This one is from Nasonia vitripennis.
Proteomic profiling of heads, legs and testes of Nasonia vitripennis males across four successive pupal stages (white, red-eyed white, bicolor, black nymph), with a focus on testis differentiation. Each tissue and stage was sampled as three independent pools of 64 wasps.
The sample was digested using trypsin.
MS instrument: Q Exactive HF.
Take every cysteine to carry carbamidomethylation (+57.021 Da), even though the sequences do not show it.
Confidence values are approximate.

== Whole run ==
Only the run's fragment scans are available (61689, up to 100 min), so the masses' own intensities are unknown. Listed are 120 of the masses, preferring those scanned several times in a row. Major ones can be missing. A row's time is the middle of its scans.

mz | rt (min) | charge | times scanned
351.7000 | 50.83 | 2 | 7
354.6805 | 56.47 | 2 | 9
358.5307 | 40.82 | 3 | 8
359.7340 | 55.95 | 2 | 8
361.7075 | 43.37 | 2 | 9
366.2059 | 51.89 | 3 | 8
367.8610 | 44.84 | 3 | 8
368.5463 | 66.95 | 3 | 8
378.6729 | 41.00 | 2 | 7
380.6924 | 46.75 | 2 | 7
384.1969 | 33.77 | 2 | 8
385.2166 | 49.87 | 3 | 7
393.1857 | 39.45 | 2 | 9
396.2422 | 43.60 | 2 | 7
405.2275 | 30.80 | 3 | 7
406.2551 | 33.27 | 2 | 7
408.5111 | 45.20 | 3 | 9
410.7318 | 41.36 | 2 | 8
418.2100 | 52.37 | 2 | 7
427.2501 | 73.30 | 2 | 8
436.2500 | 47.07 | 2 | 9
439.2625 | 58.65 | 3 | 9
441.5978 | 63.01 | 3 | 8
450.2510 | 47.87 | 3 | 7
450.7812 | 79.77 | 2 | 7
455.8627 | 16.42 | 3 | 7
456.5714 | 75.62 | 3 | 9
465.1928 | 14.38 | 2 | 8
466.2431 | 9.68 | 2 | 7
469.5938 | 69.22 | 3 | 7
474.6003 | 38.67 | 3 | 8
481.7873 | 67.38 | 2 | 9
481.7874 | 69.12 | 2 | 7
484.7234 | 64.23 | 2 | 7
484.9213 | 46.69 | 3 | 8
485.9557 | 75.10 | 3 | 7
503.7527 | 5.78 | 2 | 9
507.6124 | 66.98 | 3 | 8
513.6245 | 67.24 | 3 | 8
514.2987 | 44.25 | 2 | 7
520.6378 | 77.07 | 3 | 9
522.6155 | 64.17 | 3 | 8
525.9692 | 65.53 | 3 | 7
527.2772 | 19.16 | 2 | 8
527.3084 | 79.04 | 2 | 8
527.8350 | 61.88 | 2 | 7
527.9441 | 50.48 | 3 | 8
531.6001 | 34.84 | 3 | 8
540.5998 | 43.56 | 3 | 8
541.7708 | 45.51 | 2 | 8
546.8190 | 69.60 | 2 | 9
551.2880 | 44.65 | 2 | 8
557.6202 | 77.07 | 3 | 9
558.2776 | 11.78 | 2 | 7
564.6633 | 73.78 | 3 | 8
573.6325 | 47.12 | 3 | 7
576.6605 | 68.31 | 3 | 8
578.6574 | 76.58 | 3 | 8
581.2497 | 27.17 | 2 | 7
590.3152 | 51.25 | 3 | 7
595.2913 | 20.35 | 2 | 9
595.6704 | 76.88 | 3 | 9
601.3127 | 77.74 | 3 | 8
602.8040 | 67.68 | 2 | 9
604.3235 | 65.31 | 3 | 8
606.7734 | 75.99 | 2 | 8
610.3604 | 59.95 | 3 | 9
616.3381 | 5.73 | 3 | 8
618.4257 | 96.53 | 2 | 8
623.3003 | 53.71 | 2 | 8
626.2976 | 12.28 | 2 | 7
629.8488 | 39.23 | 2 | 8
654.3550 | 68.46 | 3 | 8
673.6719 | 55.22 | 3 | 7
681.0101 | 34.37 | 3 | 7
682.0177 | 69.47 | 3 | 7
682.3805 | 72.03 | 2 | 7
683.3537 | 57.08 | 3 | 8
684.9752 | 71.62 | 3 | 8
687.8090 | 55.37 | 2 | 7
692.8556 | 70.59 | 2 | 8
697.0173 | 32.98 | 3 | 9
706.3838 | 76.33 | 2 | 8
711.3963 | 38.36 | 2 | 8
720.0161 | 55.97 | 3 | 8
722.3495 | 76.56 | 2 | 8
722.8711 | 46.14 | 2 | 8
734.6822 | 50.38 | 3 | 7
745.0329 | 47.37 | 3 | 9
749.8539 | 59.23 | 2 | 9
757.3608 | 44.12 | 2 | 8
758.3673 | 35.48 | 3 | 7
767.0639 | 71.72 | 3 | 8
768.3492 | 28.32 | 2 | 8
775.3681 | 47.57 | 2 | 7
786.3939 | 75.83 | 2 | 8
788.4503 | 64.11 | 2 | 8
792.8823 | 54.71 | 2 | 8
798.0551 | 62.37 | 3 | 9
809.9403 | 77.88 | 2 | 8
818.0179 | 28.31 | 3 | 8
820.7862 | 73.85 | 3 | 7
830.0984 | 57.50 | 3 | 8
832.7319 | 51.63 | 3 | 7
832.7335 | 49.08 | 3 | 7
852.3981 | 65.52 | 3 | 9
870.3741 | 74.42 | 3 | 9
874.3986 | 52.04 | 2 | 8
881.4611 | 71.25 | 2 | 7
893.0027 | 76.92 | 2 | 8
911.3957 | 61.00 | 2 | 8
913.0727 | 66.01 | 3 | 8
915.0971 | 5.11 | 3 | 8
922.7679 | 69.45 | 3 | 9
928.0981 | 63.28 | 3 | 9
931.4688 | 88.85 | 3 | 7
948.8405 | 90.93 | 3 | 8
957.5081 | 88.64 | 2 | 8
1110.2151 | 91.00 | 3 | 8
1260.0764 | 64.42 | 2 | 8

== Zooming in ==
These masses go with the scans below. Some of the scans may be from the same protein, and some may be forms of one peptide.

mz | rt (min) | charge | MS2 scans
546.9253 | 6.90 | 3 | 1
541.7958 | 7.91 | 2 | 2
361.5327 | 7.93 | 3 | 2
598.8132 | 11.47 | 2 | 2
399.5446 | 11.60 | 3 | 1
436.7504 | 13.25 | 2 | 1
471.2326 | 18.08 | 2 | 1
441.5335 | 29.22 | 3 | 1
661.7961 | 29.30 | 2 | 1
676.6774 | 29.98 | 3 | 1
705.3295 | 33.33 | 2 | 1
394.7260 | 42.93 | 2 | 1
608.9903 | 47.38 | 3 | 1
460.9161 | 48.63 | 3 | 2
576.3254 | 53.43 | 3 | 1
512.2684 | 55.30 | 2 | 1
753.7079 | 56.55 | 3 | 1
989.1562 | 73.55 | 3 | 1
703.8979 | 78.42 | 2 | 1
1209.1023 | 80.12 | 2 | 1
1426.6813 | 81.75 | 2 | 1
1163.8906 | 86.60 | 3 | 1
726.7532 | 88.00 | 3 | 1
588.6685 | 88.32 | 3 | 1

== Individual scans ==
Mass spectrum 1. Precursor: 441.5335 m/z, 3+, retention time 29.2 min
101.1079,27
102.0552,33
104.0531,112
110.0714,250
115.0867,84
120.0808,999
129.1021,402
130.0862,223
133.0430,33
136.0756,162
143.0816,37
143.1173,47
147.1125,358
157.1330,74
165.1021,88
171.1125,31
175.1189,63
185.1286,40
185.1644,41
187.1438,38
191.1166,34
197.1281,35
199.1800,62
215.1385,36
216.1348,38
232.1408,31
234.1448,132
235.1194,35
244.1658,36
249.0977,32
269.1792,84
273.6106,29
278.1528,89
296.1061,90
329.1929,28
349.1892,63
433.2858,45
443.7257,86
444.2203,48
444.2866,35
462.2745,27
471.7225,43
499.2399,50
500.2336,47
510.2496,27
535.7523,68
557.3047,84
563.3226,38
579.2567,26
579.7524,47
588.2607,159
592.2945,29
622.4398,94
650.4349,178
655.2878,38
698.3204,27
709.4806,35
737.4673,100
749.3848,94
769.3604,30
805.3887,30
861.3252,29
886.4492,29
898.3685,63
Fragment matches:
| m/z | ion |
|---|---|
| 147.1125 | y1+ |
| 278.1528 | y2+ |
| 349.1892 | y3+ |
| 462.2745 | y4+ |
| 563.3226 | y5+ |
| 749.3848 | y7+ |
| 886.4492 | y8+ |
| 443.7257 | y8++ |
| 588.2607 | y10++ |
| 861.3252 | b7+ |
| 129.1021 | y1-H2O+ |
| 130.0862 | y1-NH3+ |
| 499.2399 | y9-H2O++ |
| 579.2567 | y10-H2O++ |
| 579.7524 | y10-NH3++ |
| 157.1330 | internal LA-CO |
| 185.1286 | internal LA |
| 187.1438 | internal TL-CO |
| 197.1281 | internal TL-H2O |
| 215.1385 | internal TL |
| 101.1079 | immonium K |
| 102.0552 | immonium E |
| 104.0531 | immonium M |
| 110.0714 | immonium H |
| 120.0808 | immonium F |
| 133.0430 | immonium C(cam) |
Putative peptide: FCEHGETLAMK
Estimated probability: 99%
Protein: N-alpha-acetyltransferase 15, NatA auxiliary subunit (A0A7M7Q6R8)

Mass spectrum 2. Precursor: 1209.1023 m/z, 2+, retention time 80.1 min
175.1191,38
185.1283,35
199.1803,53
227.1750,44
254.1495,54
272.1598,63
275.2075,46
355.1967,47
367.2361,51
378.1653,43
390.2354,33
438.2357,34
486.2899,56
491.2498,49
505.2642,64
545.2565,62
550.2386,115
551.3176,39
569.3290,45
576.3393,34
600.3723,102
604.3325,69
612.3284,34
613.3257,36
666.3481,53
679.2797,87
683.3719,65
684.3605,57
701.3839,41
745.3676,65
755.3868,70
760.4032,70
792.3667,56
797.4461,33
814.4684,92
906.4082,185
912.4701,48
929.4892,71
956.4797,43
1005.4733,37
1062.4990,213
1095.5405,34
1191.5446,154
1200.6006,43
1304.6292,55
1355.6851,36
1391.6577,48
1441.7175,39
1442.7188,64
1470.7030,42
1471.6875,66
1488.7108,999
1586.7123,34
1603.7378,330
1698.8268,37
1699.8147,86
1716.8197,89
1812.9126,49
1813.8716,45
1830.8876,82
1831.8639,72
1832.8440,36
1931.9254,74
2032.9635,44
Fragment matches:
| m/z | ion |
|---|---|
| 175.1191 | y1+ |
| 550.2386 | y4+ |
| 679.2797 | y5+ |
| 792.3667 | y6+ |
| 906.4082 | y7+ |
| 1005.4733 | y8+ |
| 1062.4990 | y9+ |
| 1191.5446 | y10+ |
| 1304.6292 | y11+ |
| 1391.6577 | y12+ |
| 1488.7108 | y13+ |
| 1603.7378 | y14+ |
| 1716.8197 | y15+ |
| 1931.9254 | y17+ |
| 2032.9635 | y18+ |
| 185.1283 | b2+ |
| 272.1598 | b3+ |
| 486.2899 | b5+ |
| 701.3839 | b7+ |
| 814.4684 | b8+ |
| 929.4892 | b9+ |
| 1470.7030 | y13-H2O+ |
| 1471.6875 | y13-NH3+ |
| 1586.7123 | y14-NH3+ |
| 1698.8268 | y15-H2O+ |
| 1699.8147 | y15-NH3+ |
| 254.1495 | b3-H2O+ |
| 367.2361 | b4-H2O+ |
| 569.3290 | b6-H2O+ |
| 683.3719 | b7-H2O+ |
| 684.3605 | b7-NH3+ |
| 797.4461 | b8-NH3+ |
| 912.4701 | b9-NH3+ |
| 1200.6006 | parent-NH3++ |
Putative peptide: AISLTTNLDPSLEGVNLENCTR
Estimated probability: 99%
Protein: N-alpha-acetyltransferase 15, NatA auxiliary subunit (A0A7M7Q6R8)

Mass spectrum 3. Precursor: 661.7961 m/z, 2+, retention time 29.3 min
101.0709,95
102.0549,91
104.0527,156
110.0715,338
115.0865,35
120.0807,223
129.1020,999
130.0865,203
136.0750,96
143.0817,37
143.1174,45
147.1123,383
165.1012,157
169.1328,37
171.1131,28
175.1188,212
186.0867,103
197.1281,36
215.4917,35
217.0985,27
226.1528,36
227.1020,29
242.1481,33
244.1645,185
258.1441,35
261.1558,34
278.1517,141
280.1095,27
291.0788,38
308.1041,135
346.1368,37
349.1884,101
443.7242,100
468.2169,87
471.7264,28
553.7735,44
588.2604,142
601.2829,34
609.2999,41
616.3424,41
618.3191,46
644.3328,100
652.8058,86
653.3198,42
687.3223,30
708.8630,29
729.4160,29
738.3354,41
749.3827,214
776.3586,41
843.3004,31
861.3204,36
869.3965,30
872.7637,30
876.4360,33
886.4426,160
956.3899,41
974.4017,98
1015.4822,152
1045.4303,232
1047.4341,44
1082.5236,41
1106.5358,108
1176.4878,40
The same neutral mass as scan 1, at another charge and at about the same time. The peaks in common include scan 1's b7+, y1+, y2+, y3+, y7+, y8+, y8++ and y10++.
Fragment matches:
| m/z | ion |
|---|---|
| 147.1123 | y1+ |
| 278.1517 | y2+ |
| 349.1884 | y3+ |
| 749.3827 | y7+ |
| 886.4426 | y8+ |
| 443.7242 | y8++ |
| 1015.4822 | y9+ |
| 588.2604 | y10++ |
| 308.1041 | b2+ |
| 861.3204 | b7+ |
| 974.4017 | b8+ |
| 1045.4303 | b9+ |
| 129.1020 | y1-H2O+ |
| 130.0865 | y1-NH3+ |
| 843.3004 | b7-H2O+ |
| 956.3899 | b8-H2O+ |
| 280.1095 | a2+ |
| 102.0549 | immonium E |
| 104.0527 | immonium M |
| 110.0715 | immonium H |
| 120.0807 | immonium F |
Putative peptide: FCEHGETLAMK
Estimated probability: 99%
Protein: N-alpha-acetyltransferase 15, NatA auxiliary subunit (A0A7M7Q6R8)

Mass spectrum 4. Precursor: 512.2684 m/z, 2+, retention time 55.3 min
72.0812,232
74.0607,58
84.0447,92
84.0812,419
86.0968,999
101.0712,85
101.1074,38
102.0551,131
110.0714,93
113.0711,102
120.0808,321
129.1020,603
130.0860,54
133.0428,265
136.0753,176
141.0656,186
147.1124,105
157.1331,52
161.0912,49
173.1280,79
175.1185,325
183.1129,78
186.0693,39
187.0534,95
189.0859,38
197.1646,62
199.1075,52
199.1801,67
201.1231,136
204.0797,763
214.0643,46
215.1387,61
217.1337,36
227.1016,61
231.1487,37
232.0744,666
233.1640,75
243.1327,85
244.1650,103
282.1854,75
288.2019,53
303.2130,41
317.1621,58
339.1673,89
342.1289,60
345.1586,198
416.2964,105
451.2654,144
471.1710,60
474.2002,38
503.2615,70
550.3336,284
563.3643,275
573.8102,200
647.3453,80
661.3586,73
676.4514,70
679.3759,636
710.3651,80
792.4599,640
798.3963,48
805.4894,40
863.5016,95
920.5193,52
Fragment matches:
| m/z | ion |
|---|---|
| 175.1185 | y1+ |
| 288.2019 | y2+ |
| 451.2654 | y3+ |
| 550.3336 | y4+ |
| 679.3759 | y5+ |
| 792.4599 | y6+ |
| 863.5016 | y7+ |
| 232.0744 | b2+ |
| 345.1586 | b3+ |
| 474.2002 | b4+ |
| 661.3586 | y5-H2O+ |
| 214.0643 | b2-H2O+ |
| 133.0428 | a1+ |
| 204.0797 | a2+ |
| 317.1621 | a3+ |
| 503.2615 | parent-H2O++ |
| 215.1387 | internal IE-CO |
| 243.1327 | internal IE |
| 72.0812 | immonium V |
| 84.0447 | immonium E-H2O |
| 86.0968 | immonium L/I |
| 102.0551 | immonium E |
| 136.0753 | immonium Y |
Putative peptide: CAIEVYLR
Estimated probability: 99%
Protein: N-alpha-acetyltransferase 15, NatA auxiliary subunit (A0A7M7Q6R8)
Probable co-eluting peptide: KIFPEDEIFLKR/3 at m/z 512.29, with y2+ 303.2130, y3+ 416.2964, y4+ 563.3643, y5+ 676.4514, y6+ 805.4894, y7+ 920.5193

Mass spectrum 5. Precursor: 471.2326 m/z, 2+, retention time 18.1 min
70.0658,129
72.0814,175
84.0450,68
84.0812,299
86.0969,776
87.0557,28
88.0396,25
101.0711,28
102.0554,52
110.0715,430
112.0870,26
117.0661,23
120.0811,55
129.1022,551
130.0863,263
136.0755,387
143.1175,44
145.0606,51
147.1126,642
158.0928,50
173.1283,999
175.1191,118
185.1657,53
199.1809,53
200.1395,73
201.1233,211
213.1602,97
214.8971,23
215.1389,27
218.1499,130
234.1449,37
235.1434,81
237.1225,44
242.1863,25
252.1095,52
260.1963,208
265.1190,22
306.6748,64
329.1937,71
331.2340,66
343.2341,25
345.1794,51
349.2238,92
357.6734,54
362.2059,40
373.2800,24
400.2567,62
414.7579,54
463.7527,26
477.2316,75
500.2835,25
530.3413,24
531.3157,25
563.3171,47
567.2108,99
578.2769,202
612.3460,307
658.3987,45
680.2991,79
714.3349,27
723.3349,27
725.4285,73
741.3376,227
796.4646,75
Fragment matches:
| m/z | ion |
|---|---|
| 147.1126 | y1+ |
| 234.1449 | y2+ |
| 362.2059 | y3+ |
| 477.2316 | y4+ |
| 578.2769 | y5+ |
| 741.3376 | y6+ |
| 201.1233 | b2+ |
| 129.1022 | y1-H2O+ |
| 130.0863 | y1-NH3+ |
| 345.1794 | y3-NH3+ |
| 723.3349 | y6-H2O+ |
| 173.1283 | a2+ |
| 237.1225 | internal YT-CO |
| 265.1190 | internal YT |
| 84.0450 | immonium Q-NH3 |
| 84.0812 | immonium K-NH3 |
| 86.0969 | immonium L/I |
| 88.0396 | immonium D |
| 101.0711 | immonium Q |
| 136.0755 | immonium Y |
Putative peptide: SLYTDQSK
Estimated probability: 99%
Protein: N-alpha-acetyltransferase 15, NatA auxiliary subunit (A0A7M7Q6R8)
Probable co-eluting peptide: LIRNDIAK/2 at m/z 471.79, with y2+ 218.1499, y3+ 331.2340, b5+ 612.3460, b6+ 725.4285, b7+ 796.4646

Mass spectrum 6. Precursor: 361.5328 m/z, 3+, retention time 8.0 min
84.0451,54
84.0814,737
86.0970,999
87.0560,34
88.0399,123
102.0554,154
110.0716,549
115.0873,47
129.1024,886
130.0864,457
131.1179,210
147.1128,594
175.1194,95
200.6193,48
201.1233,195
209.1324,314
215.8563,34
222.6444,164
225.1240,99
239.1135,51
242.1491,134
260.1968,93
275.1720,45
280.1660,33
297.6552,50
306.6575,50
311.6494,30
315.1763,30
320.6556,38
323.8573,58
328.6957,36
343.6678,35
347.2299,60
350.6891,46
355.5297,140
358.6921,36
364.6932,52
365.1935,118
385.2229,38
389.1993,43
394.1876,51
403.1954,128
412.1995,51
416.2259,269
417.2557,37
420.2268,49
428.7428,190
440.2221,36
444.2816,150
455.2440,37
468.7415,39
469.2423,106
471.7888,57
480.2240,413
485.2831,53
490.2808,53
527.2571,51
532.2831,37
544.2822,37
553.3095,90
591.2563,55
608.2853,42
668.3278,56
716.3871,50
Fragment matches:
| m/z | ion |
|---|---|
| 147.1128 | y1+ |
| 260.1968 | y2+ |
| 490.2808 | y4+ |
| 716.3871 | y6+ |
| 358.6921 | y6++ |
| 239.1135 | b2+ |
| 412.1995 | b7++ |
| 468.7415 | b8++ |
| 129.1024 | y1-H2O+ |
| 130.0864 | y1-NH3+ |
| 403.1954 | b7-H2O++ |
| 355.5297 | parent-H2O+++ |
| 84.0451 | immonium E-H2O |
| 84.0814 | immonium K-NH3 |
| 86.0970 | immonium L/I |
| 102.0554 | immonium E |
| 110.0716 | immonium H |
Putative peptide: HTKPEETLK
Estimated probability: 95%
Protein: N-alpha-acetyltransferase 15, NatA auxiliary subunit (A0A7M7Q6R8)

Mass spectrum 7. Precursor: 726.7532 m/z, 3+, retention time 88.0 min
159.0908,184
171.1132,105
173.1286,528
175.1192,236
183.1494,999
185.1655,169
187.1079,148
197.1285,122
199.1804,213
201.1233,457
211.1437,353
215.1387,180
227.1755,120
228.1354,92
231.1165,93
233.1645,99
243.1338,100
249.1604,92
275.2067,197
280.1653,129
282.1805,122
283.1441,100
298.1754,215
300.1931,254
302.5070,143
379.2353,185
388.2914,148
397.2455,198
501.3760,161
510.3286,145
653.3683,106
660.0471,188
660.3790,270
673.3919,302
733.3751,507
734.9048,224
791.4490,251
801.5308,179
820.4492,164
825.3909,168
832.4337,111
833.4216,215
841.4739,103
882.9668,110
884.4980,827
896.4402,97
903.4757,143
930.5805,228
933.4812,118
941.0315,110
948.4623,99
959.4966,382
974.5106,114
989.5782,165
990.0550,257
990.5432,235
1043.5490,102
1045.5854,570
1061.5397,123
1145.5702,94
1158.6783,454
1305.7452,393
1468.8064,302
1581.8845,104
Fragment matches:
| m/z | ion |
|---|---|
| 275.2067 | y2+ |
| 388.2914 | y3+ |
| 501.3760 | y4+ |
| 801.5308 | y7+ |
| 1045.5854 | y9+ |
| 1158.6783 | y10+ |
| 1305.7452 | y11+ |
| 653.3683 | y11++ |
| 1468.8064 | y12+ |
| 734.9048 | y12++ |
| 1581.8845 | y13+ |
| 791.4490 | y13++ |
| 884.4980 | y15++ |
| 941.0315 | y16++ |
| 989.5782 | y17++ |
| 660.0471 | y17+++ |
| 201.1233 | b2+ |
| 298.1754 | b3+ |
| 280.1653 | b3-H2O+ |
| 173.1286 | a2+ |
| 282.1805 | internal ISV-H2O |
| 300.1931 | internal ISV |
| 397.2455 | internal PISV |
| 510.3286 | internal PISVL |
| 673.3919 | internal PISVLY |
| 660.3790 | y17+++ isotope |
Putative peptide: LSPISVLYFLDESNVILKK
Estimated probability: 99%
Protein: TGF-beta family profile domain-containing protein (100120216, A0A7M7G5F1)

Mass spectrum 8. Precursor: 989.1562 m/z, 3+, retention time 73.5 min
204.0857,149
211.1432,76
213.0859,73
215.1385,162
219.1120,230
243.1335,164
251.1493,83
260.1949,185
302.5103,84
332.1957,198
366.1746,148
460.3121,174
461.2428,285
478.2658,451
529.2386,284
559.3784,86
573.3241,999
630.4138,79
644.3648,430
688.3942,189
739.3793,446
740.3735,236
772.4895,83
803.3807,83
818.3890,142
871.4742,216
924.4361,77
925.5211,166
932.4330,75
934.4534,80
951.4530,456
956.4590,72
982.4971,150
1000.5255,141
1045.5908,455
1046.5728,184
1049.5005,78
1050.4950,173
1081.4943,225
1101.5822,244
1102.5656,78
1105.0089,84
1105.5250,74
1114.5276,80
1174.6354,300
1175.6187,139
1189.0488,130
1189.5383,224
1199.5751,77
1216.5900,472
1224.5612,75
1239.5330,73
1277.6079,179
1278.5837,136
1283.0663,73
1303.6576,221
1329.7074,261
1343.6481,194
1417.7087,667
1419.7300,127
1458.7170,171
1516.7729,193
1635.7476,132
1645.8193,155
Fragment matches:
| m/z | ion |
|---|---|
| 260.1949 | y2+ |
| 573.3241 | y5+ |
| 644.3648 | y6+ |
| 871.4742 | y8+ |
| 1000.5255 | y9+ |
| 1101.5822 | y10+ |
| 1216.5900 | y11+ |
| 1329.7074 | y12+ |
| 1458.7170 | y13+ |
| 251.1493 | b2+ |
| 366.1746 | b3+ |
| 529.2386 | b4+ |
| 739.3793 | b6+ |
| 951.4530 | b8+ |
| 1277.6079 | b11+ |
| 1635.7476 | b14+ |
| 818.3890 | b14++ |
| 932.4330 | b16++ |
| 1199.5751 | y11-NH3+ |
| 1105.0089 | y20-NH3++ |
| 211.1432 | internal PL |
| 213.0859 | internal PD |
| 215.1385 | internal EI-CO |
| 243.1335 | internal EI |
Putative peptide: LHDYPLPDPTQTQEIDTENLAPSELK picked at isotope +1
Estimated probability: 99%
Protein: N-alpha-acetyltransferase 15, NatA auxiliary subunit (A0A7M7Q6R8)

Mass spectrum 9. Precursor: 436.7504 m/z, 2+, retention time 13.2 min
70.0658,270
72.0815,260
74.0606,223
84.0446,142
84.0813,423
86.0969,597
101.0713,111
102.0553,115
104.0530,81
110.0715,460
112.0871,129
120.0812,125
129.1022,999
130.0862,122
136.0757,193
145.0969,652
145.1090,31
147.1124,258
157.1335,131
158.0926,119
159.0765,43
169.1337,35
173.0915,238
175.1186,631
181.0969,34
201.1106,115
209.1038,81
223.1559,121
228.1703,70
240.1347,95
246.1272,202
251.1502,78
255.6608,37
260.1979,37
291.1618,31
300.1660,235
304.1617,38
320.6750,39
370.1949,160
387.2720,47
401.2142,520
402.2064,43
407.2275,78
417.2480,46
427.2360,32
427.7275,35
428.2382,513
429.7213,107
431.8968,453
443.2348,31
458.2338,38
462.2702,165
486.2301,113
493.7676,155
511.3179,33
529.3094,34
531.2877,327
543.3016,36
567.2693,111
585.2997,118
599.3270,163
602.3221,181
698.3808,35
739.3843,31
Fragment matches:
| m/z | ion |
|---|---|
| 175.1186 | y1+ |
| 387.2720 | y3+ |
| 486.2301 | b4+ |
| 585.2997 | b5+ |
| 698.3808 | b6+ |
| 158.0926 | y1-NH3+ |
| 458.2338 | a4+ |
| 428.2382 | parent-NH3++ |
| 72.0815 | immonium V |
| 84.0446 | immonium E-H2O |
| 86.0969 | immonium L/I |
| 102.0553 | immonium E |
| 112.0871 | immonium R-NH3 |
Putative peptide: RAEEVLR
Estimated probability: 90%
Protein: Nuclear pore complex protein Nup88 (A0A7M7LJU5)

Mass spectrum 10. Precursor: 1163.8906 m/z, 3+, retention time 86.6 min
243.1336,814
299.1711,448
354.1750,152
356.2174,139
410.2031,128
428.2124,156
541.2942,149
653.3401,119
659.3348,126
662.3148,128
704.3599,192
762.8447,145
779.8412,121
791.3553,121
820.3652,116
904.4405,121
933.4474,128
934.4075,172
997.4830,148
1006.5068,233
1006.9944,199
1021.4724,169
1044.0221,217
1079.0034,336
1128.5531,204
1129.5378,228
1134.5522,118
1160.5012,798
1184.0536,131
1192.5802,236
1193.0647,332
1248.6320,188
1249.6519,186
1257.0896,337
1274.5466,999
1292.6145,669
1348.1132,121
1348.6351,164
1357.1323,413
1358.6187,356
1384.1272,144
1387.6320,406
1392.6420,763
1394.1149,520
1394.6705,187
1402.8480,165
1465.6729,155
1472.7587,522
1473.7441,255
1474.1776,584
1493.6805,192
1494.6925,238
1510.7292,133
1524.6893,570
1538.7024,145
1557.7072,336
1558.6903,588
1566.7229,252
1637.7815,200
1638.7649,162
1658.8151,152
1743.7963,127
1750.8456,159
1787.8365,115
Fragment matches:
| m/z | ion |
|---|---|
| 820.3652 | y6+ |
| 934.4075 | y7+ |
| 1160.5012 | y9+ |
| 1274.5466 | y10+ |
| 1387.6320 | y11+ |
| 1524.6893 | y12+ |
| 762.8447 | y12++ |
| 1637.7815 | y13+ |
| 1750.8456 | y14+ |
| 933.4474 | y15++ |
| 997.4830 | y16++ |
| 1079.0034 | y17++ |
| 1128.5531 | y18++ |
| 1192.5802 | y19++ |
| 1257.0896 | y20++ |
| 1292.6145 | y21++ |
| 1357.1323 | y22++ |
| 1392.6420 | y23++ |
| 1474.1776 | y24++ |
| 1566.7229 | y26++ |
| 243.1336 | b2+ |
| 356.2174 | b3+ |
| 541.2942 | b5+ |
| 704.3599 | b6+ |
| 904.4405 | b8+ |
| 1494.6925 | b13+ |
| 1184.0536 | y19-NH3++ |
| 1348.1132 | y22-H2O++ |
| 1384.1272 | y23-NH3++ |
| 1465.6729 | y24-NH3++ |
| 1557.7072 | y26-H2O++ |
| 299.1711 | internal LGQ |
| 428.2124 | internal ELGQ |
Putative peptide: LELGQYAEAEQVYQDLLHINPENTSYYMR picked at isotope +2
Estimated probability: 99%
Protein: N-alpha-acetyltransferase 15, NatA auxiliary subunit (A0A7M7Q6R8)

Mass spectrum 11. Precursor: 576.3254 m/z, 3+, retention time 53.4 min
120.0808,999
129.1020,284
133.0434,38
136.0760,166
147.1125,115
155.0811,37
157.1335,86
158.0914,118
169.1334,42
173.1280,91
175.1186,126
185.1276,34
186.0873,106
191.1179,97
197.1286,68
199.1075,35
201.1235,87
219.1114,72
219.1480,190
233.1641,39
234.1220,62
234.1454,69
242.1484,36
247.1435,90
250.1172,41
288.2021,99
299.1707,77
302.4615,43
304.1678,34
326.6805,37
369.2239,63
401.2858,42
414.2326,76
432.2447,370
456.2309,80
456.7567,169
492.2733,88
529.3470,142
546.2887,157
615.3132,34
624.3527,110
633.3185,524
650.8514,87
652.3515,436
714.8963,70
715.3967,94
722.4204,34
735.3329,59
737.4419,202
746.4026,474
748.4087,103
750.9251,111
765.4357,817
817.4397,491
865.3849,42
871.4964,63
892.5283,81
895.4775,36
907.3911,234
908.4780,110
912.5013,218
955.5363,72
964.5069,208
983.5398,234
Fragment matches:
| m/z | ion |
|---|---|
| 175.1186 | y1+ |
| 288.2021 | y2+ |
| 401.2858 | y3+ |
| 529.3470 | y4+ |
| 871.4964 | y7+ |
| 650.8514 | y10++ |
| 714.8963 | y11++ |
| 186.0873 | b2+ |
| 299.1707 | b3+ |
| 158.0914 | a2+ |
| 715.3967 | y11++ isotope |
Putative peptide: NALKWDKDNIQILR
Estimated probability: 90%
Protein: N-alpha-acetyltransferase 15, NatA auxiliary subunit (A0A7M7Q6R8)
Probable co-eluting peptide: NNARPVIFALSNPTSK/3 at m/z 576.98, with y1+ 147.1125, y2+ 234.1454, y4+ 432.2447, b4+ 456.2309, y5+ 546.2887, y6+ 633.3185, b6+ 652.3515, y7+ 746.4026, b7+ 765.4357, y8+ 817.4397, b8+ 912.5013, y9+ 964.5069, b9+ 983.5398

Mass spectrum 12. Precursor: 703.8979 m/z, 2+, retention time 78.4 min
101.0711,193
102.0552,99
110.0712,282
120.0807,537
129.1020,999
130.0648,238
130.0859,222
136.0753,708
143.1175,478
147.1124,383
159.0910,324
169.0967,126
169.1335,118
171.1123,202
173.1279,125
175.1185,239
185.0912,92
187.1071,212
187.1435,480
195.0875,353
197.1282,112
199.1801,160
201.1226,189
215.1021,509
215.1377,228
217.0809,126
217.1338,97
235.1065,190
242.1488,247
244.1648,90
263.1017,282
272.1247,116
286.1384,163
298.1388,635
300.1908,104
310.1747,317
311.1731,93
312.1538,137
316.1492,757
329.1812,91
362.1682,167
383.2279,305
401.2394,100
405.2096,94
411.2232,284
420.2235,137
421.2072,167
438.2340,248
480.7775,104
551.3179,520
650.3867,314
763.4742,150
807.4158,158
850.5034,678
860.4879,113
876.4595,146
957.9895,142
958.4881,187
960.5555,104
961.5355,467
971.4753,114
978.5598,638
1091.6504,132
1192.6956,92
Fragment matches:
| m/z | ion |
|---|---|
| 147.1124 | y1+ |
| 310.1747 | y2+ |
| 438.2340 | y3+ |
| 551.3179 | y4+ |
| 650.3867 | y5+ |
| 763.4742 | y6+ |
| 850.5034 | y7+ |
| 978.5598 | y8+ |
| 1091.6504 | y9+ |
| 1192.6956 | y10+ |
| 215.1021 | b2+ |
| 316.1492 | b3+ |
| 129.1020 | y1-H2O+ |
| 130.0859 | y1-NH3+ |
| 420.2235 | y3-H2O+ |
| 421.2072 | y3-NH3+ |
| 960.5555 | y8-H2O+ |
| 961.5355 | y8-NH3+ |
| 480.7775 | y8-H2O++ |
| 298.1388 | b3-H2O+ |
| 411.2232 | b4-H2O+ |
| 187.1071 | a2+ |
| 173.1279 | internal SL-CO |
| 187.1435 | internal TI-CO |
| 197.1282 | internal TI-H2O |
| 201.1226 | internal SL |
| 215.1377 | internal TI |
| 217.0809 | internal DT |
| 242.1488 | internal IQ |
| 300.1908 | internal SLV |
| 311.1731 | internal IQS-H2O |
| 329.1812 | internal IQS |
| 405.2096 | internal LQY |
| 101.0711 | immonium Q |
| 136.0753 | immonium Y |
Putative peptide: VDTIQSLVLQYK
Estimated probability: 99%
Protein: N-alpha-acetyltransferase 15, NatA auxiliary subunit (A0A7M7Q6R8)

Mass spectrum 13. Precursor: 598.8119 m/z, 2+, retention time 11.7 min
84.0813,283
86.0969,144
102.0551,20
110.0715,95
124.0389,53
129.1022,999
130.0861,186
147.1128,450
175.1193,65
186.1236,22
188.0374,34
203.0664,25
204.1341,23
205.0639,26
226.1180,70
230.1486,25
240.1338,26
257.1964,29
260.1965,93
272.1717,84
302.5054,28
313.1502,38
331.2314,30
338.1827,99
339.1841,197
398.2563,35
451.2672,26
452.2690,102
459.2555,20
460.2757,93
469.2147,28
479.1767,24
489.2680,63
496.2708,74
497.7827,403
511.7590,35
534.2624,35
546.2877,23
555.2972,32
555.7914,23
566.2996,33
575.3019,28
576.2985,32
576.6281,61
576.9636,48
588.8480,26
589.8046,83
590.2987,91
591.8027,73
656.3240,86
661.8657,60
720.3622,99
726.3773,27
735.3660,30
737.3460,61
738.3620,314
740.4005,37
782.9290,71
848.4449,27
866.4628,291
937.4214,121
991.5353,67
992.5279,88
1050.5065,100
Fragment matches:
| m/z | ion |
|---|---|
| 147.1128 | y1+ |
| 260.1965 | y2+ |
| 331.2314 | y3+ |
| 460.2757 | y4+ |
| 575.3019 | y5+ |
| 738.3620 | y6+ |
| 866.4628 | y7+ |
| 497.7827 | y8++ |
| 555.2972 | y9++ |
| 203.0664 | b2+ |
| 459.2555 | b4+ |
| 737.3460 | b6+ |
| 937.4214 | b8+ |
| 469.2147 | b8++ |
| 1050.5065 | b9+ |
| 129.1022 | y1-H2O+ |
| 130.0861 | y1-NH3+ |
| 720.3622 | y6-H2O+ |
| 848.4449 | y7-H2O+ |
| 489.2680 | y8-NH3++ |
| 546.2877 | y9-H2O++ |
| 313.1502 | b3-H2O+ |
| 589.8046 | parent-H2O++ |
| 590.2987 | parent-NH3++ |
| 257.1964 | internal KK |
| 479.1767 | internal YDEA |
| 84.0813 | immonium K-NH3 |
| 86.0969 | immonium L/I |
| 102.0551 | immonium E |
Putative peptide: SDKKYDEAIK
Estimated probability: 99%
Protein: N-alpha-acetyltransferase 15, NatA auxiliary subunit (A0A7M7Q6R8)

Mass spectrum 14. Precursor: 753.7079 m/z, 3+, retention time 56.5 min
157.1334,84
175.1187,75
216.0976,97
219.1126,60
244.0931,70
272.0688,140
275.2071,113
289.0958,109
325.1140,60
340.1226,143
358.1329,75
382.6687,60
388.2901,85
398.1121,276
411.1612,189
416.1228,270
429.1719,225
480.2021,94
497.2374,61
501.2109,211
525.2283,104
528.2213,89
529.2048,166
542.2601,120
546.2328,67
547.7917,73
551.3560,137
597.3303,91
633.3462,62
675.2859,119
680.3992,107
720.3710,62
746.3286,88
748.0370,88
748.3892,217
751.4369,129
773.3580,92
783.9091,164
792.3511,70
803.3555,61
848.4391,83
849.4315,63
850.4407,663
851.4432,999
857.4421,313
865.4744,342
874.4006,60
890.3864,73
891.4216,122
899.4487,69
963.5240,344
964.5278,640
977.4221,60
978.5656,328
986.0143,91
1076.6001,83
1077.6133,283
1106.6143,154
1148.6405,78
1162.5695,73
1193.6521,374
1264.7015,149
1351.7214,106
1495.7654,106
Fragment matches:
| m/z | ion |
|---|---|
| 275.2071 | y2+ |
| 388.2901 | y3+ |
| 551.3560 | y4+ |
| 680.3992 | y5+ |
| 751.4369 | y6+ |
| 865.4744 | y7+ |
| 978.5656 | y8+ |
| 1106.6143 | y9+ |
| 1193.6521 | y10+ |
| 597.3303 | y10++ |
| 1264.7015 | y11+ |
| 1351.7214 | y12+ |
| 1495.7654 | y14+ |
| 748.3892 | y14++ |
| 783.9091 | y15++ |
| 857.4421 | y16++ |
| 986.0143 | y19++ |
| 289.0958 | b2+ |
| 546.2328 | b5+ |
| 848.4391 | y7-NH3+ |
| 272.0688 | b2-NH3+ |
| 416.1228 | b4-NH3+ |
| 528.2213 | b5-H2O+ |
| 529.2048 | b5-NH3+ |
| 675.2859 | b6-H2O+ |
| 746.3286 | b7-H2O+ |
| 803.3555 | b8-H2O+ |
| 890.3864 | b9-H2O+ |
| 977.4221 | b10-H2O+ |
| 748.0370 | parent-NH3+++ |
| 216.0976 | internal SQ |
| 219.1126 | internal FA |
Putative peptide: QCSGIFAGSSASQLNAEYLKK
Estimated probability: 99%
Protein: N-alpha-acetyltransferase 15, NatA auxiliary subunit (A0A7M7Q6R8)

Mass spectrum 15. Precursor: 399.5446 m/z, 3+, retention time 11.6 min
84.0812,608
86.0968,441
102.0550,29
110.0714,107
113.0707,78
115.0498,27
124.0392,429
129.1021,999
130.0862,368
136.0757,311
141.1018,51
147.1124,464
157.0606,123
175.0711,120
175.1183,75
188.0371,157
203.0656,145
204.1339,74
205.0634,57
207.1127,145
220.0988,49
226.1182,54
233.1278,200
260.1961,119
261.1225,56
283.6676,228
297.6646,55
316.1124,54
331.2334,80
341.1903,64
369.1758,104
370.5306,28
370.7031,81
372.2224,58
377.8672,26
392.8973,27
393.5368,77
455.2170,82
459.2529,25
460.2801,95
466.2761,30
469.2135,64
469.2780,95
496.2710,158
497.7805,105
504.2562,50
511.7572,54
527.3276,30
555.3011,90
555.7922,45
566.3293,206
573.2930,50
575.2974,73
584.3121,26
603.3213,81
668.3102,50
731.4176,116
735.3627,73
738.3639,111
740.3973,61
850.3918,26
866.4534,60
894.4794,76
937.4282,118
Same neutral mass as scan 13, at another charge and at about the same time. The peaks in common include that scan's y2+, y3+, y4+, y5+, y6+, y7+, y8++ and y9++.
Fragment matches:
| m/z | ion |
|---|---|
| 147.1124 | y1+ |
| 260.1961 | y2+ |
| 331.2334 | y3+ |
| 460.2801 | y4+ |
| 575.2974 | y5+ |
| 738.3639 | y6+ |
| 866.4534 | y7+ |
| 497.7805 | y8++ |
| 555.3011 | y9++ |
| 370.5306 | y9+++ |
| 203.0656 | b2+ |
| 459.2529 | b4+ |
| 369.1758 | b6++ |
| 937.4282 | b8+ |
| 469.2135 | b8++ |
| 129.1021 | y1-H2O+ |
| 130.0862 | y1-NH3+ |
| 175.0711 | a2+ |
| 393.5368 | parent-H2O+++ |
| 316.1124 | internal DEA |
| 372.2224 | internal DKK |
| 84.0812 | immonium K-NH3 |
| 86.0968 | immonium L/I |
| 102.0550 | immonium E |
| 136.0757 | immonium Y |
Putative peptide: SDKKYDEAIK
Estimated probability: 99%
Protein: N-alpha-acetyltransferase 15, NatA auxiliary subunit (A0A7M7Q6R8)

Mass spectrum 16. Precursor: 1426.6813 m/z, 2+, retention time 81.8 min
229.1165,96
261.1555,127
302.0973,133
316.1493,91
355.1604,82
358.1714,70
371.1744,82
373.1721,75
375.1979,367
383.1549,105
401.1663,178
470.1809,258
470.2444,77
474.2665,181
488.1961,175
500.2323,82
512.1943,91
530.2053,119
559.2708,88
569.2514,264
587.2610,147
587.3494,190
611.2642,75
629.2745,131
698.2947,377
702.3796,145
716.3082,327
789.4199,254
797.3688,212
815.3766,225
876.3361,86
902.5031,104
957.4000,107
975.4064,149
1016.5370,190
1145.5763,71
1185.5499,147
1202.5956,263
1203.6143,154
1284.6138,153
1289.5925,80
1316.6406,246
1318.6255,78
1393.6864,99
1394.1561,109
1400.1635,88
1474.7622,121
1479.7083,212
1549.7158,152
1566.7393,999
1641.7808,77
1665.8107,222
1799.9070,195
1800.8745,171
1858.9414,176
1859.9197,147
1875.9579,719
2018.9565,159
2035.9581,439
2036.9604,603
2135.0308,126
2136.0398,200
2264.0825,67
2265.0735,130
Fragment matches: none
Putative peptide: none found

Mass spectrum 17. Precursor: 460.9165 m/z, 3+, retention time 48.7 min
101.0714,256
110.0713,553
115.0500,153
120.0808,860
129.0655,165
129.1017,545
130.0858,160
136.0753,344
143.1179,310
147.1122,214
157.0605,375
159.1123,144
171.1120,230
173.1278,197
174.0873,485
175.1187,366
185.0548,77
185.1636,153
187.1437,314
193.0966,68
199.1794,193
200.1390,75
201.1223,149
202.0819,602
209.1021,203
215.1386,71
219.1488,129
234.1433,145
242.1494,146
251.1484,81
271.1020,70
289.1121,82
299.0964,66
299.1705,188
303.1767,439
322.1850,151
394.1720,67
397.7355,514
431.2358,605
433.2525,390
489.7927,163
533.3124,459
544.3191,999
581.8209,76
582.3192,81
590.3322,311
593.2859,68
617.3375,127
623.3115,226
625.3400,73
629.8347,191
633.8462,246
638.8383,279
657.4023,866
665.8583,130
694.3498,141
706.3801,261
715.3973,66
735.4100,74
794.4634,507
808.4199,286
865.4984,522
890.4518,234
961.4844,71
Fragment matches:
| m/z | ion |
|---|---|
| 175.1187 | y1+ |
| 303.1767 | y3+ |
| 431.2358 | y4+ |
| 544.3191 | y5+ |
| 657.4023 | y6+ |
| 794.4634 | y7+ |
| 397.7355 | y7++ |
| 865.4984 | y8+ |
| 433.2525 | y8++ |
| 489.7927 | y9++ |
| 533.3124 | y10++ |
| 590.3322 | y11++ |
| 633.8462 | y12++ |
| 202.0819 | b2+ |
| 581.8209 | y11-NH3++ |
| 625.3400 | y12-NH3++ |
| 185.0548 | b2-NH3+ |
| 299.0964 | b3-NH3+ |
| 174.0873 | a2+ |
| 129.0655 | internal GA |
| 173.1278 | internal SL-CO |
| 201.1223 | internal SL |
| 209.1021 | internal AH |
| 242.1494 | internal LQ |
| 251.1484 | internal HL |
| 271.1020 | internal SNS-H2O |
| 289.1121 | internal SNS |
| 299.1705 | internal LQG |
| 322.1850 | internal LAH |
| 101.0714 | immonium Q |
| 110.0713 | immonium H |
| 582.3192 | y11-NH3++ isotope |
Putative peptide: NSNSLAHLLQGAR
Estimated probability: 99%
Protein: N-alpha-acetyltransferase 15, NatA auxiliary subunit (A0A7M7Q6R8)

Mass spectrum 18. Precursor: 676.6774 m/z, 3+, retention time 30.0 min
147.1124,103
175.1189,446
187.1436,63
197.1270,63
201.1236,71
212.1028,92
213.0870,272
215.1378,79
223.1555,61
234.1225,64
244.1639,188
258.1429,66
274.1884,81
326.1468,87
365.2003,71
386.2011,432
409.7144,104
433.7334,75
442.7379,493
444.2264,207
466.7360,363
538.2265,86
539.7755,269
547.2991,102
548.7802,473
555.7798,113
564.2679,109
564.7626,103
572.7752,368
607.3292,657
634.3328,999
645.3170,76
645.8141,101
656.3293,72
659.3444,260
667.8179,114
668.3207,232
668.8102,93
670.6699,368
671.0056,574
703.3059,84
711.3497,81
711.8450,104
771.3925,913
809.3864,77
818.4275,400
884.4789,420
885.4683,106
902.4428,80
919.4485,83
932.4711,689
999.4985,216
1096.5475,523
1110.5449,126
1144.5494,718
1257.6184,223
Fragment matches:
| m/z | ion |
|---|---|
| 175.1189 | y1+ |
| 274.1884 | y2+ |
| 547.2991 | y4+ |
| 634.3328 | y5+ |
| 771.3925 | y6+ |
| 386.2011 | y6++ |
| 884.4789 | y7+ |
| 442.7379 | y7++ |
| 999.4985 | y8+ |
| 1096.5475 | y9+ |
| 548.7802 | y9++ |
| 711.3497 | y12++ |
| 365.2003 | b3+ |
| 607.3292 | b5+ |
| 818.4275 | b7+ |
| 409.7144 | b7++ |
| 932.4711 | b8+ |
| 466.7360 | b8++ |
| 1144.5494 | b10+ |
| 572.7752 | b10++ |
| 1257.6184 | b11+ |
| 433.7334 | y7-H2O++ |
| 539.7755 | y9-H2O++ |
| 564.2679 | b10-NH3++ |
| 670.6699 | parent-H2O+++ |
| 671.0056 | parent-NH3+++ |
| 212.1028 | internal PN |
| 213.0870 | internal PD |
| 326.1468 | internal PNN |
| 538.2265 | internal PNNPD |
| 711.8450 | y12++ isotope |
Putative peptide: AHRLEPNNPDLHSCLVR
Estimated probability: 99%
Protein: N-alpha-acetyltransferase 15, NatA auxiliary subunit (A0A7M7Q6R8)

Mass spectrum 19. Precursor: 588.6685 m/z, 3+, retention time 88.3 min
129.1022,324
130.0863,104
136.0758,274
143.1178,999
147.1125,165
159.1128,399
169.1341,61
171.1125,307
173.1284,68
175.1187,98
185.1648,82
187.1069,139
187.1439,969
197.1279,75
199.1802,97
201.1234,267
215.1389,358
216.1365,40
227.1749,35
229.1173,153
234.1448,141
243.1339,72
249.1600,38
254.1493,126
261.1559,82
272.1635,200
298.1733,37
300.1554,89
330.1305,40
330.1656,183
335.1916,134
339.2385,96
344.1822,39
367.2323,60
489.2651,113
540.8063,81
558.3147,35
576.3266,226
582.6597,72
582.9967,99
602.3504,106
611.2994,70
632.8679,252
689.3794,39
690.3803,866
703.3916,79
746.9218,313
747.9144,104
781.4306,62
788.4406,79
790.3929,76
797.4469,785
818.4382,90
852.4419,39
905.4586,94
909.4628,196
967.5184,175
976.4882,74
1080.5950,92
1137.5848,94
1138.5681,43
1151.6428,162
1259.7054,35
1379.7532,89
Fragment matches: none
Putative peptide: not identified

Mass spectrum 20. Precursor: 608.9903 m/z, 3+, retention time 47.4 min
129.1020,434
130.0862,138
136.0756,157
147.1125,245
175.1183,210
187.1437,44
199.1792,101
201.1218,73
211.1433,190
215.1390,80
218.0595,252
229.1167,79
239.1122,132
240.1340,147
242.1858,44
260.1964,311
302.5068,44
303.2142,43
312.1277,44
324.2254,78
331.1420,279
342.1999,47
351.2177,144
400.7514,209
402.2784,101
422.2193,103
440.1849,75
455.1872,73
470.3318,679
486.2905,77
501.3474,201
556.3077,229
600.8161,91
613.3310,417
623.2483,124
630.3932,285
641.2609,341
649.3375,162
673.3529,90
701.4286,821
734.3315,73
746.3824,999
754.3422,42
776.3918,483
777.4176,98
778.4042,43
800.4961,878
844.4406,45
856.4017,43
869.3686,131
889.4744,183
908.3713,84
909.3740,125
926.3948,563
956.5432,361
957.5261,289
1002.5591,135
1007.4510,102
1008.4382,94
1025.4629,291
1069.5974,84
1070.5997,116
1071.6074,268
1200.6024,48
Fragment matches:
| m/z | ion |
|---|---|
| 175.1183 | y1+ |
| 303.2142 | y2+ |
| 402.2784 | y3+ |
| 501.3474 | y4+ |
| 630.3932 | y5+ |
| 701.4286 | y6+ |
| 351.2177 | y6++ |
| 800.4961 | y7+ |
| 400.7514 | y7++ |
| 1071.6074 | y10+ |
| 844.4406 | y16++ |
| 239.1122 | b2+ |
| 440.1849 | b4+ |
| 641.2609 | b6+ |
| 754.3422 | b7+ |
| 869.3686 | b8+ |
| 926.3948 | b9+ |
| 1025.4629 | b10+ |
| 623.2483 | b6-H2O+ |
| 312.1277 | b6-H2O++ |
| 908.3713 | b9-H2O+ |
| 909.3740 | b9-NH3+ |
| 455.1872 | b9-NH3++ |
| 1007.4510 | b10-H2O+ |
| 1008.4382 | b10-NH3+ |
| 201.1218 | internal LD-CO |
| 229.1167 | internal LD |
Putative peptide: HTSNSNLDGVVAEVVKR
Estimated probability: 99%
Protein: N-alpha-acetyltransferase 15, NatA auxiliary subunit (A0A7M7Q6R8)

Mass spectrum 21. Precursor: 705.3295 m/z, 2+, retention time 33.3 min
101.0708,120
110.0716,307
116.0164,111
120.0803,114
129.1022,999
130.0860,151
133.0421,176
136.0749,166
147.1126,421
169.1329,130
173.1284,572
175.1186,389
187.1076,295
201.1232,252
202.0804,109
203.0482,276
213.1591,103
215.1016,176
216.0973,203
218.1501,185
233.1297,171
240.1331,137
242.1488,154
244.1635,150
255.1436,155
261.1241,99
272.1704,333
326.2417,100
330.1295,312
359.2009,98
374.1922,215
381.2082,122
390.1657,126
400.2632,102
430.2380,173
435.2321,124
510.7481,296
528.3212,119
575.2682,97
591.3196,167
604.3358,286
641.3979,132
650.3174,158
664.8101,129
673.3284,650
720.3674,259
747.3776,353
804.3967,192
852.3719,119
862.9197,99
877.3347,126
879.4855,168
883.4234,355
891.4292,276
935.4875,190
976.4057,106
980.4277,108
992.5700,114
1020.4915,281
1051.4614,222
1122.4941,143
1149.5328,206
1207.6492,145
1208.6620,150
Fragment matches:
| m/z | ion |
|---|---|
| 175.1186 | y1+ |
| 272.1704 | y2+ |
| 435.2321 | y3+ |
| 591.3196 | y5+ |
| 720.3674 | y6+ |
| 883.4234 | y7+ |
| 1020.4915 | y8+ |
| 510.7481 | y8++ |
| 1149.5328 | y9+ |
| 575.2682 | y9++ |
| 261.1241 | b2+ |
| 390.1657 | b3+ |
| 255.1436 | y2-NH3+ |
| 233.1297 | a2+ |
| 673.3284 | parent-CH4SO++ |
| 110.0716 | immonium H |
| 136.0749 | immonium Y |
Putative peptide: M[+15.9949]LEHYEGVYPR
Estimated probability: 99%
Protein: N-alpha-acetyltransferase 15, NatA auxiliary subunit (A0A7M7Q6R8)

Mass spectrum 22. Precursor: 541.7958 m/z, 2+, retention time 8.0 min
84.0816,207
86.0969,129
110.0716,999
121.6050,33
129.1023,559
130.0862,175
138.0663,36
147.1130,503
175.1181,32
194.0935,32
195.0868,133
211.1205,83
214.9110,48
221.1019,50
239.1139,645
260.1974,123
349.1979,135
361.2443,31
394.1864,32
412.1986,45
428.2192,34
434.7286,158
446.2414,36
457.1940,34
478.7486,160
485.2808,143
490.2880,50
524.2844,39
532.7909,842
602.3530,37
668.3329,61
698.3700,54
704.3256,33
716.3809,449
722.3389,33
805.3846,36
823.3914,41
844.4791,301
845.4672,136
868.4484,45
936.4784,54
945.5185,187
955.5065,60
Same neutral mass as scan 6, at another charge and at about the same time. The peaks in common include scan 6's b2+, b7++, y1+, y2+, y4+ and y6+.
Fragment matches:
| m/z | ion |
|---|---|
| 147.1130 | y1+ |
| 260.1974 | y2+ |
| 361.2443 | y3+ |
| 490.2880 | y4+ |
| 716.3809 | y6+ |
| 844.4791 | y7+ |
| 945.5185 | y8+ |
| 239.1139 | b2+ |
| 722.3389 | b6+ |
| 823.3914 | b7+ |
| 412.1986 | b7++ |
| 936.4784 | b8+ |
| 129.1023 | y1-H2O+ |
| 130.0862 | y1-NH3+ |
| 698.3700 | y6-H2O+ |
| 221.1019 | b2-H2O+ |
| 349.1979 | b3-H2O+ |
| 704.3256 | b6-H2O+ |
| 805.3846 | b7-H2O+ |
| 211.1205 | a2+ |
| 532.7909 | parent-H2O++ |
| 457.1940 | internal PEET |
| 84.0816 | immonium K-NH3 |
| 86.0969 | immonium L/I |
| 110.0716 | immonium H |
Putative peptide: HTKPEETLK
Estimated probability: 99%
Protein: N-alpha-acetyltransferase 15, NatA auxiliary subunit (A0A7M7Q6R8)

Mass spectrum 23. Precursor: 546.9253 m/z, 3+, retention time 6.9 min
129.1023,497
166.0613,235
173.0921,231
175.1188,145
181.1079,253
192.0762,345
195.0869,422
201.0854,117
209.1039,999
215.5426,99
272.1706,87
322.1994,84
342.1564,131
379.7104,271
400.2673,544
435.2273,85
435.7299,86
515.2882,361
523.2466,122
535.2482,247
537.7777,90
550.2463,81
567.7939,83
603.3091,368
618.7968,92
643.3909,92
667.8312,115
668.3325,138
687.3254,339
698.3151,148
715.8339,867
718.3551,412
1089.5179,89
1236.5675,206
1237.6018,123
Fragment matches:
| m/z | ion |
|---|---|
| 175.1188 | y1+ |
| 272.1706 | y2+ |
| 400.2673 | y3+ |
| 515.2882 | y4+ |
| 643.3909 | y5+ |
| 322.1994 | y5++ |
| 379.7104 | y6++ |
| 1089.5179 | y9+ |
| 1236.5675 | y10+ |
| 618.7968 | y10++ |
| 687.3254 | y11++ |
| 715.8339 | y12++ |
| 523.2466 | y13+++ |
| 209.1039 | b2+ |
| 550.2463 | b5+ |
| 435.2273 | y7-H2O++ |
| 181.1079 | a2+ |
| 195.0869 | internal HG |
| 342.1564 | internal GHF |
| 435.7299 | y7-H2O++ isotope |
Putative peptide: AHGHFSDEDKDKPR
Estimated probability: 99%
Protein: N-alpha-acetyltransferase 15, NatA auxiliary subunit (A0A7M7Q6R8)

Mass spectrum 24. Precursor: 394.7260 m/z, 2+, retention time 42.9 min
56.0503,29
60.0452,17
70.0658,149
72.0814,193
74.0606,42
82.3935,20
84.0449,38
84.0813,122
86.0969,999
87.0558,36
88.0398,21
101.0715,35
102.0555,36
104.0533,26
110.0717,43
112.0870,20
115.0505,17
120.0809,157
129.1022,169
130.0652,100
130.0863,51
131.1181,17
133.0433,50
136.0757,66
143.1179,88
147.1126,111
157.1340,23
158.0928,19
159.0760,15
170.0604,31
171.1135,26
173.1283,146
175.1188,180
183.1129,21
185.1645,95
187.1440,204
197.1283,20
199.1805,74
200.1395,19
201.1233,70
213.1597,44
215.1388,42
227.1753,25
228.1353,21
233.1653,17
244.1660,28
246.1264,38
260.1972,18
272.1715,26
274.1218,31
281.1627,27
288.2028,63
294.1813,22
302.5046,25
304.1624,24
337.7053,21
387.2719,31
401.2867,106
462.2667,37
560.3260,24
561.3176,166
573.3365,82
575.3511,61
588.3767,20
Fragment matches:
| m/z | ion |
|---|---|
| 175.1188 | y1+ |
| 288.2028 | y2+ |
| 401.2867 | y3+ |
| 561.3176 | y4+ |
| 281.1627 | y4++ |
| 337.7053 | y5++ |
| 115.0505 | b2+ |
| 228.1353 | b3+ |
| 158.0928 | y1-NH3+ |
| 87.0558 | a2+ |
| 200.1395 | a3+ |
| 86.0969 | immonium L/I |
| 112.0870 | immonium R-NH3 |
| 133.0433 | immonium C(cam) |
Putative peptide: GGLCIIR
Estimated probability: 99%
Protein: Fruitless female-specific transcript variant P0-fru-F (fru, C7F7S9)

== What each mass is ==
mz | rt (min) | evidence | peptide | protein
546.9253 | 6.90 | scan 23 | AHGHFSDEDKDKPR | N-alpha-acetyltransferase 15, NatA auxiliary subunit (A0A7M7Q6R8)
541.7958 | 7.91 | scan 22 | HTKPEETLK | N-alpha-acetyltransferase 15, NatA auxiliary subunit (A0A7M7Q6R8)
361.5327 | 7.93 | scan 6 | HTKPEETLK | N-alpha-acetyltransferase 15, NatA auxiliary subunit (A0A7M7Q6R8)
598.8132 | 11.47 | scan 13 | SDKKYDEAIK | N-alpha-acetyltransferase 15, NatA auxiliary subunit (A0A7M7Q6R8)
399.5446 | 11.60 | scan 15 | SDKKYDEAIK | N-alpha-acetyltransferase 15, NatA auxiliary subunit (A0A7M7Q6R8)
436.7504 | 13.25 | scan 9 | RAEEVLR | Nuclear pore complex protein Nup88 (A0A7M7LJU5)
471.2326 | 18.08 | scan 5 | SLYTDQSK | N-alpha-acetyltransferase 15, NatA auxiliary subunit (A0A7M7Q6R8)
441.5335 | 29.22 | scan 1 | FCEHGETLAMK | N-alpha-acetyltransferase 15, NatA auxiliary subunit (A0A7M7Q6R8)
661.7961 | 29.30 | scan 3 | FCEHGETLAMK | N-alpha-acetyltransferase 15, NatA auxiliary subunit (A0A7M7Q6R8)
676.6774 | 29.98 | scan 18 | AHRLEPNNPDLHSCLVR | N-alpha-acetyltransferase 15, NatA auxiliary subunit (A0A7M7Q6R8)
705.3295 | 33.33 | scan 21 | M[+15.9949]LEHYEGVYPR | N-alpha-acetyltransferase 15, NatA auxiliary subunit (A0A7M7Q6R8)
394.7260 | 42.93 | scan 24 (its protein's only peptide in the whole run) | GGLCIIR | fru (rests on one peptide)
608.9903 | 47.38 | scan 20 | HTSNSNLDGVVAEVVKR | N-alpha-acetyltransferase 15, NatA auxiliary subunit (A0A7M7Q6R8)
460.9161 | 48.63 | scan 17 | NSNSLAHLLQGAR | N-alpha-acetyltransferase 15, NatA auxiliary subunit (A0A7M7Q6R8)
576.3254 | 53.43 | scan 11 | NALKWDKDNIQILR | N-alpha-acetyltransferase 15, NatA auxiliary subunit (A0A7M7Q6R8)
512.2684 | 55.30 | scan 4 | CAIEVYLR | N-alpha-acetyltransferase 15, NatA auxiliary subunit (A0A7M7Q6R8)
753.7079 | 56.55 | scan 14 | QCSGIFAGSSASQLNAEYLKK | N-alpha-acetyltransferase 15, NatA auxiliary subunit (A0A7M7Q6R8)
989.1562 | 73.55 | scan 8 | LHDYPLPDPTQTQEIDTENLAPSELK picked at isotope +1 | N-alpha-acetyltransferase 15, NatA auxiliary subunit (A0A7M7Q6R8)
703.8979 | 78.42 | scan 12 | VDTIQSLVLQYK | N-alpha-acetyltransferase 15, NatA auxiliary subunit (A0A7M7Q6R8)
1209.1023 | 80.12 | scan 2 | AISLTTNLDPSLEGVNLENCTR | N-alpha-acetyltransferase 15, NatA auxiliary subunit (A0A7M7Q6R8)
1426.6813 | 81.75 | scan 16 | not assigned | -
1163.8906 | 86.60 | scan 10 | LELGQYAEAEQVYQDLLHINPENTSYYMR picked at isotope +2 | N-alpha-acetyltransferase 15, NatA auxiliary subunit (A0A7M7Q6R8)
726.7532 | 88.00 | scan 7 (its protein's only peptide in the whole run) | LSPISVLYFLDESNVILKK | TGF-beta family profile domain-containing protein (A0A7M7G5F1) (rests on one peptide)
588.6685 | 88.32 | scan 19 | not assigned | -

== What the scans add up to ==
- Scans 1, 2, 3, 4, 5, 6, 8, 10, 11, 12, 13, 14, 15, 17, 18, 20, 21, 22 and 23: 16 peptides of N-alpha-acetyltransferase 15, NatA auxiliary subunit (A0A7M7Q6R8). These scans cover residues 43-53, 93-102, 106-119, 233-261, 268-287, 329-348, 353-366, 559-592, 697-713, 717-767 and 780-801 of its 867 residues.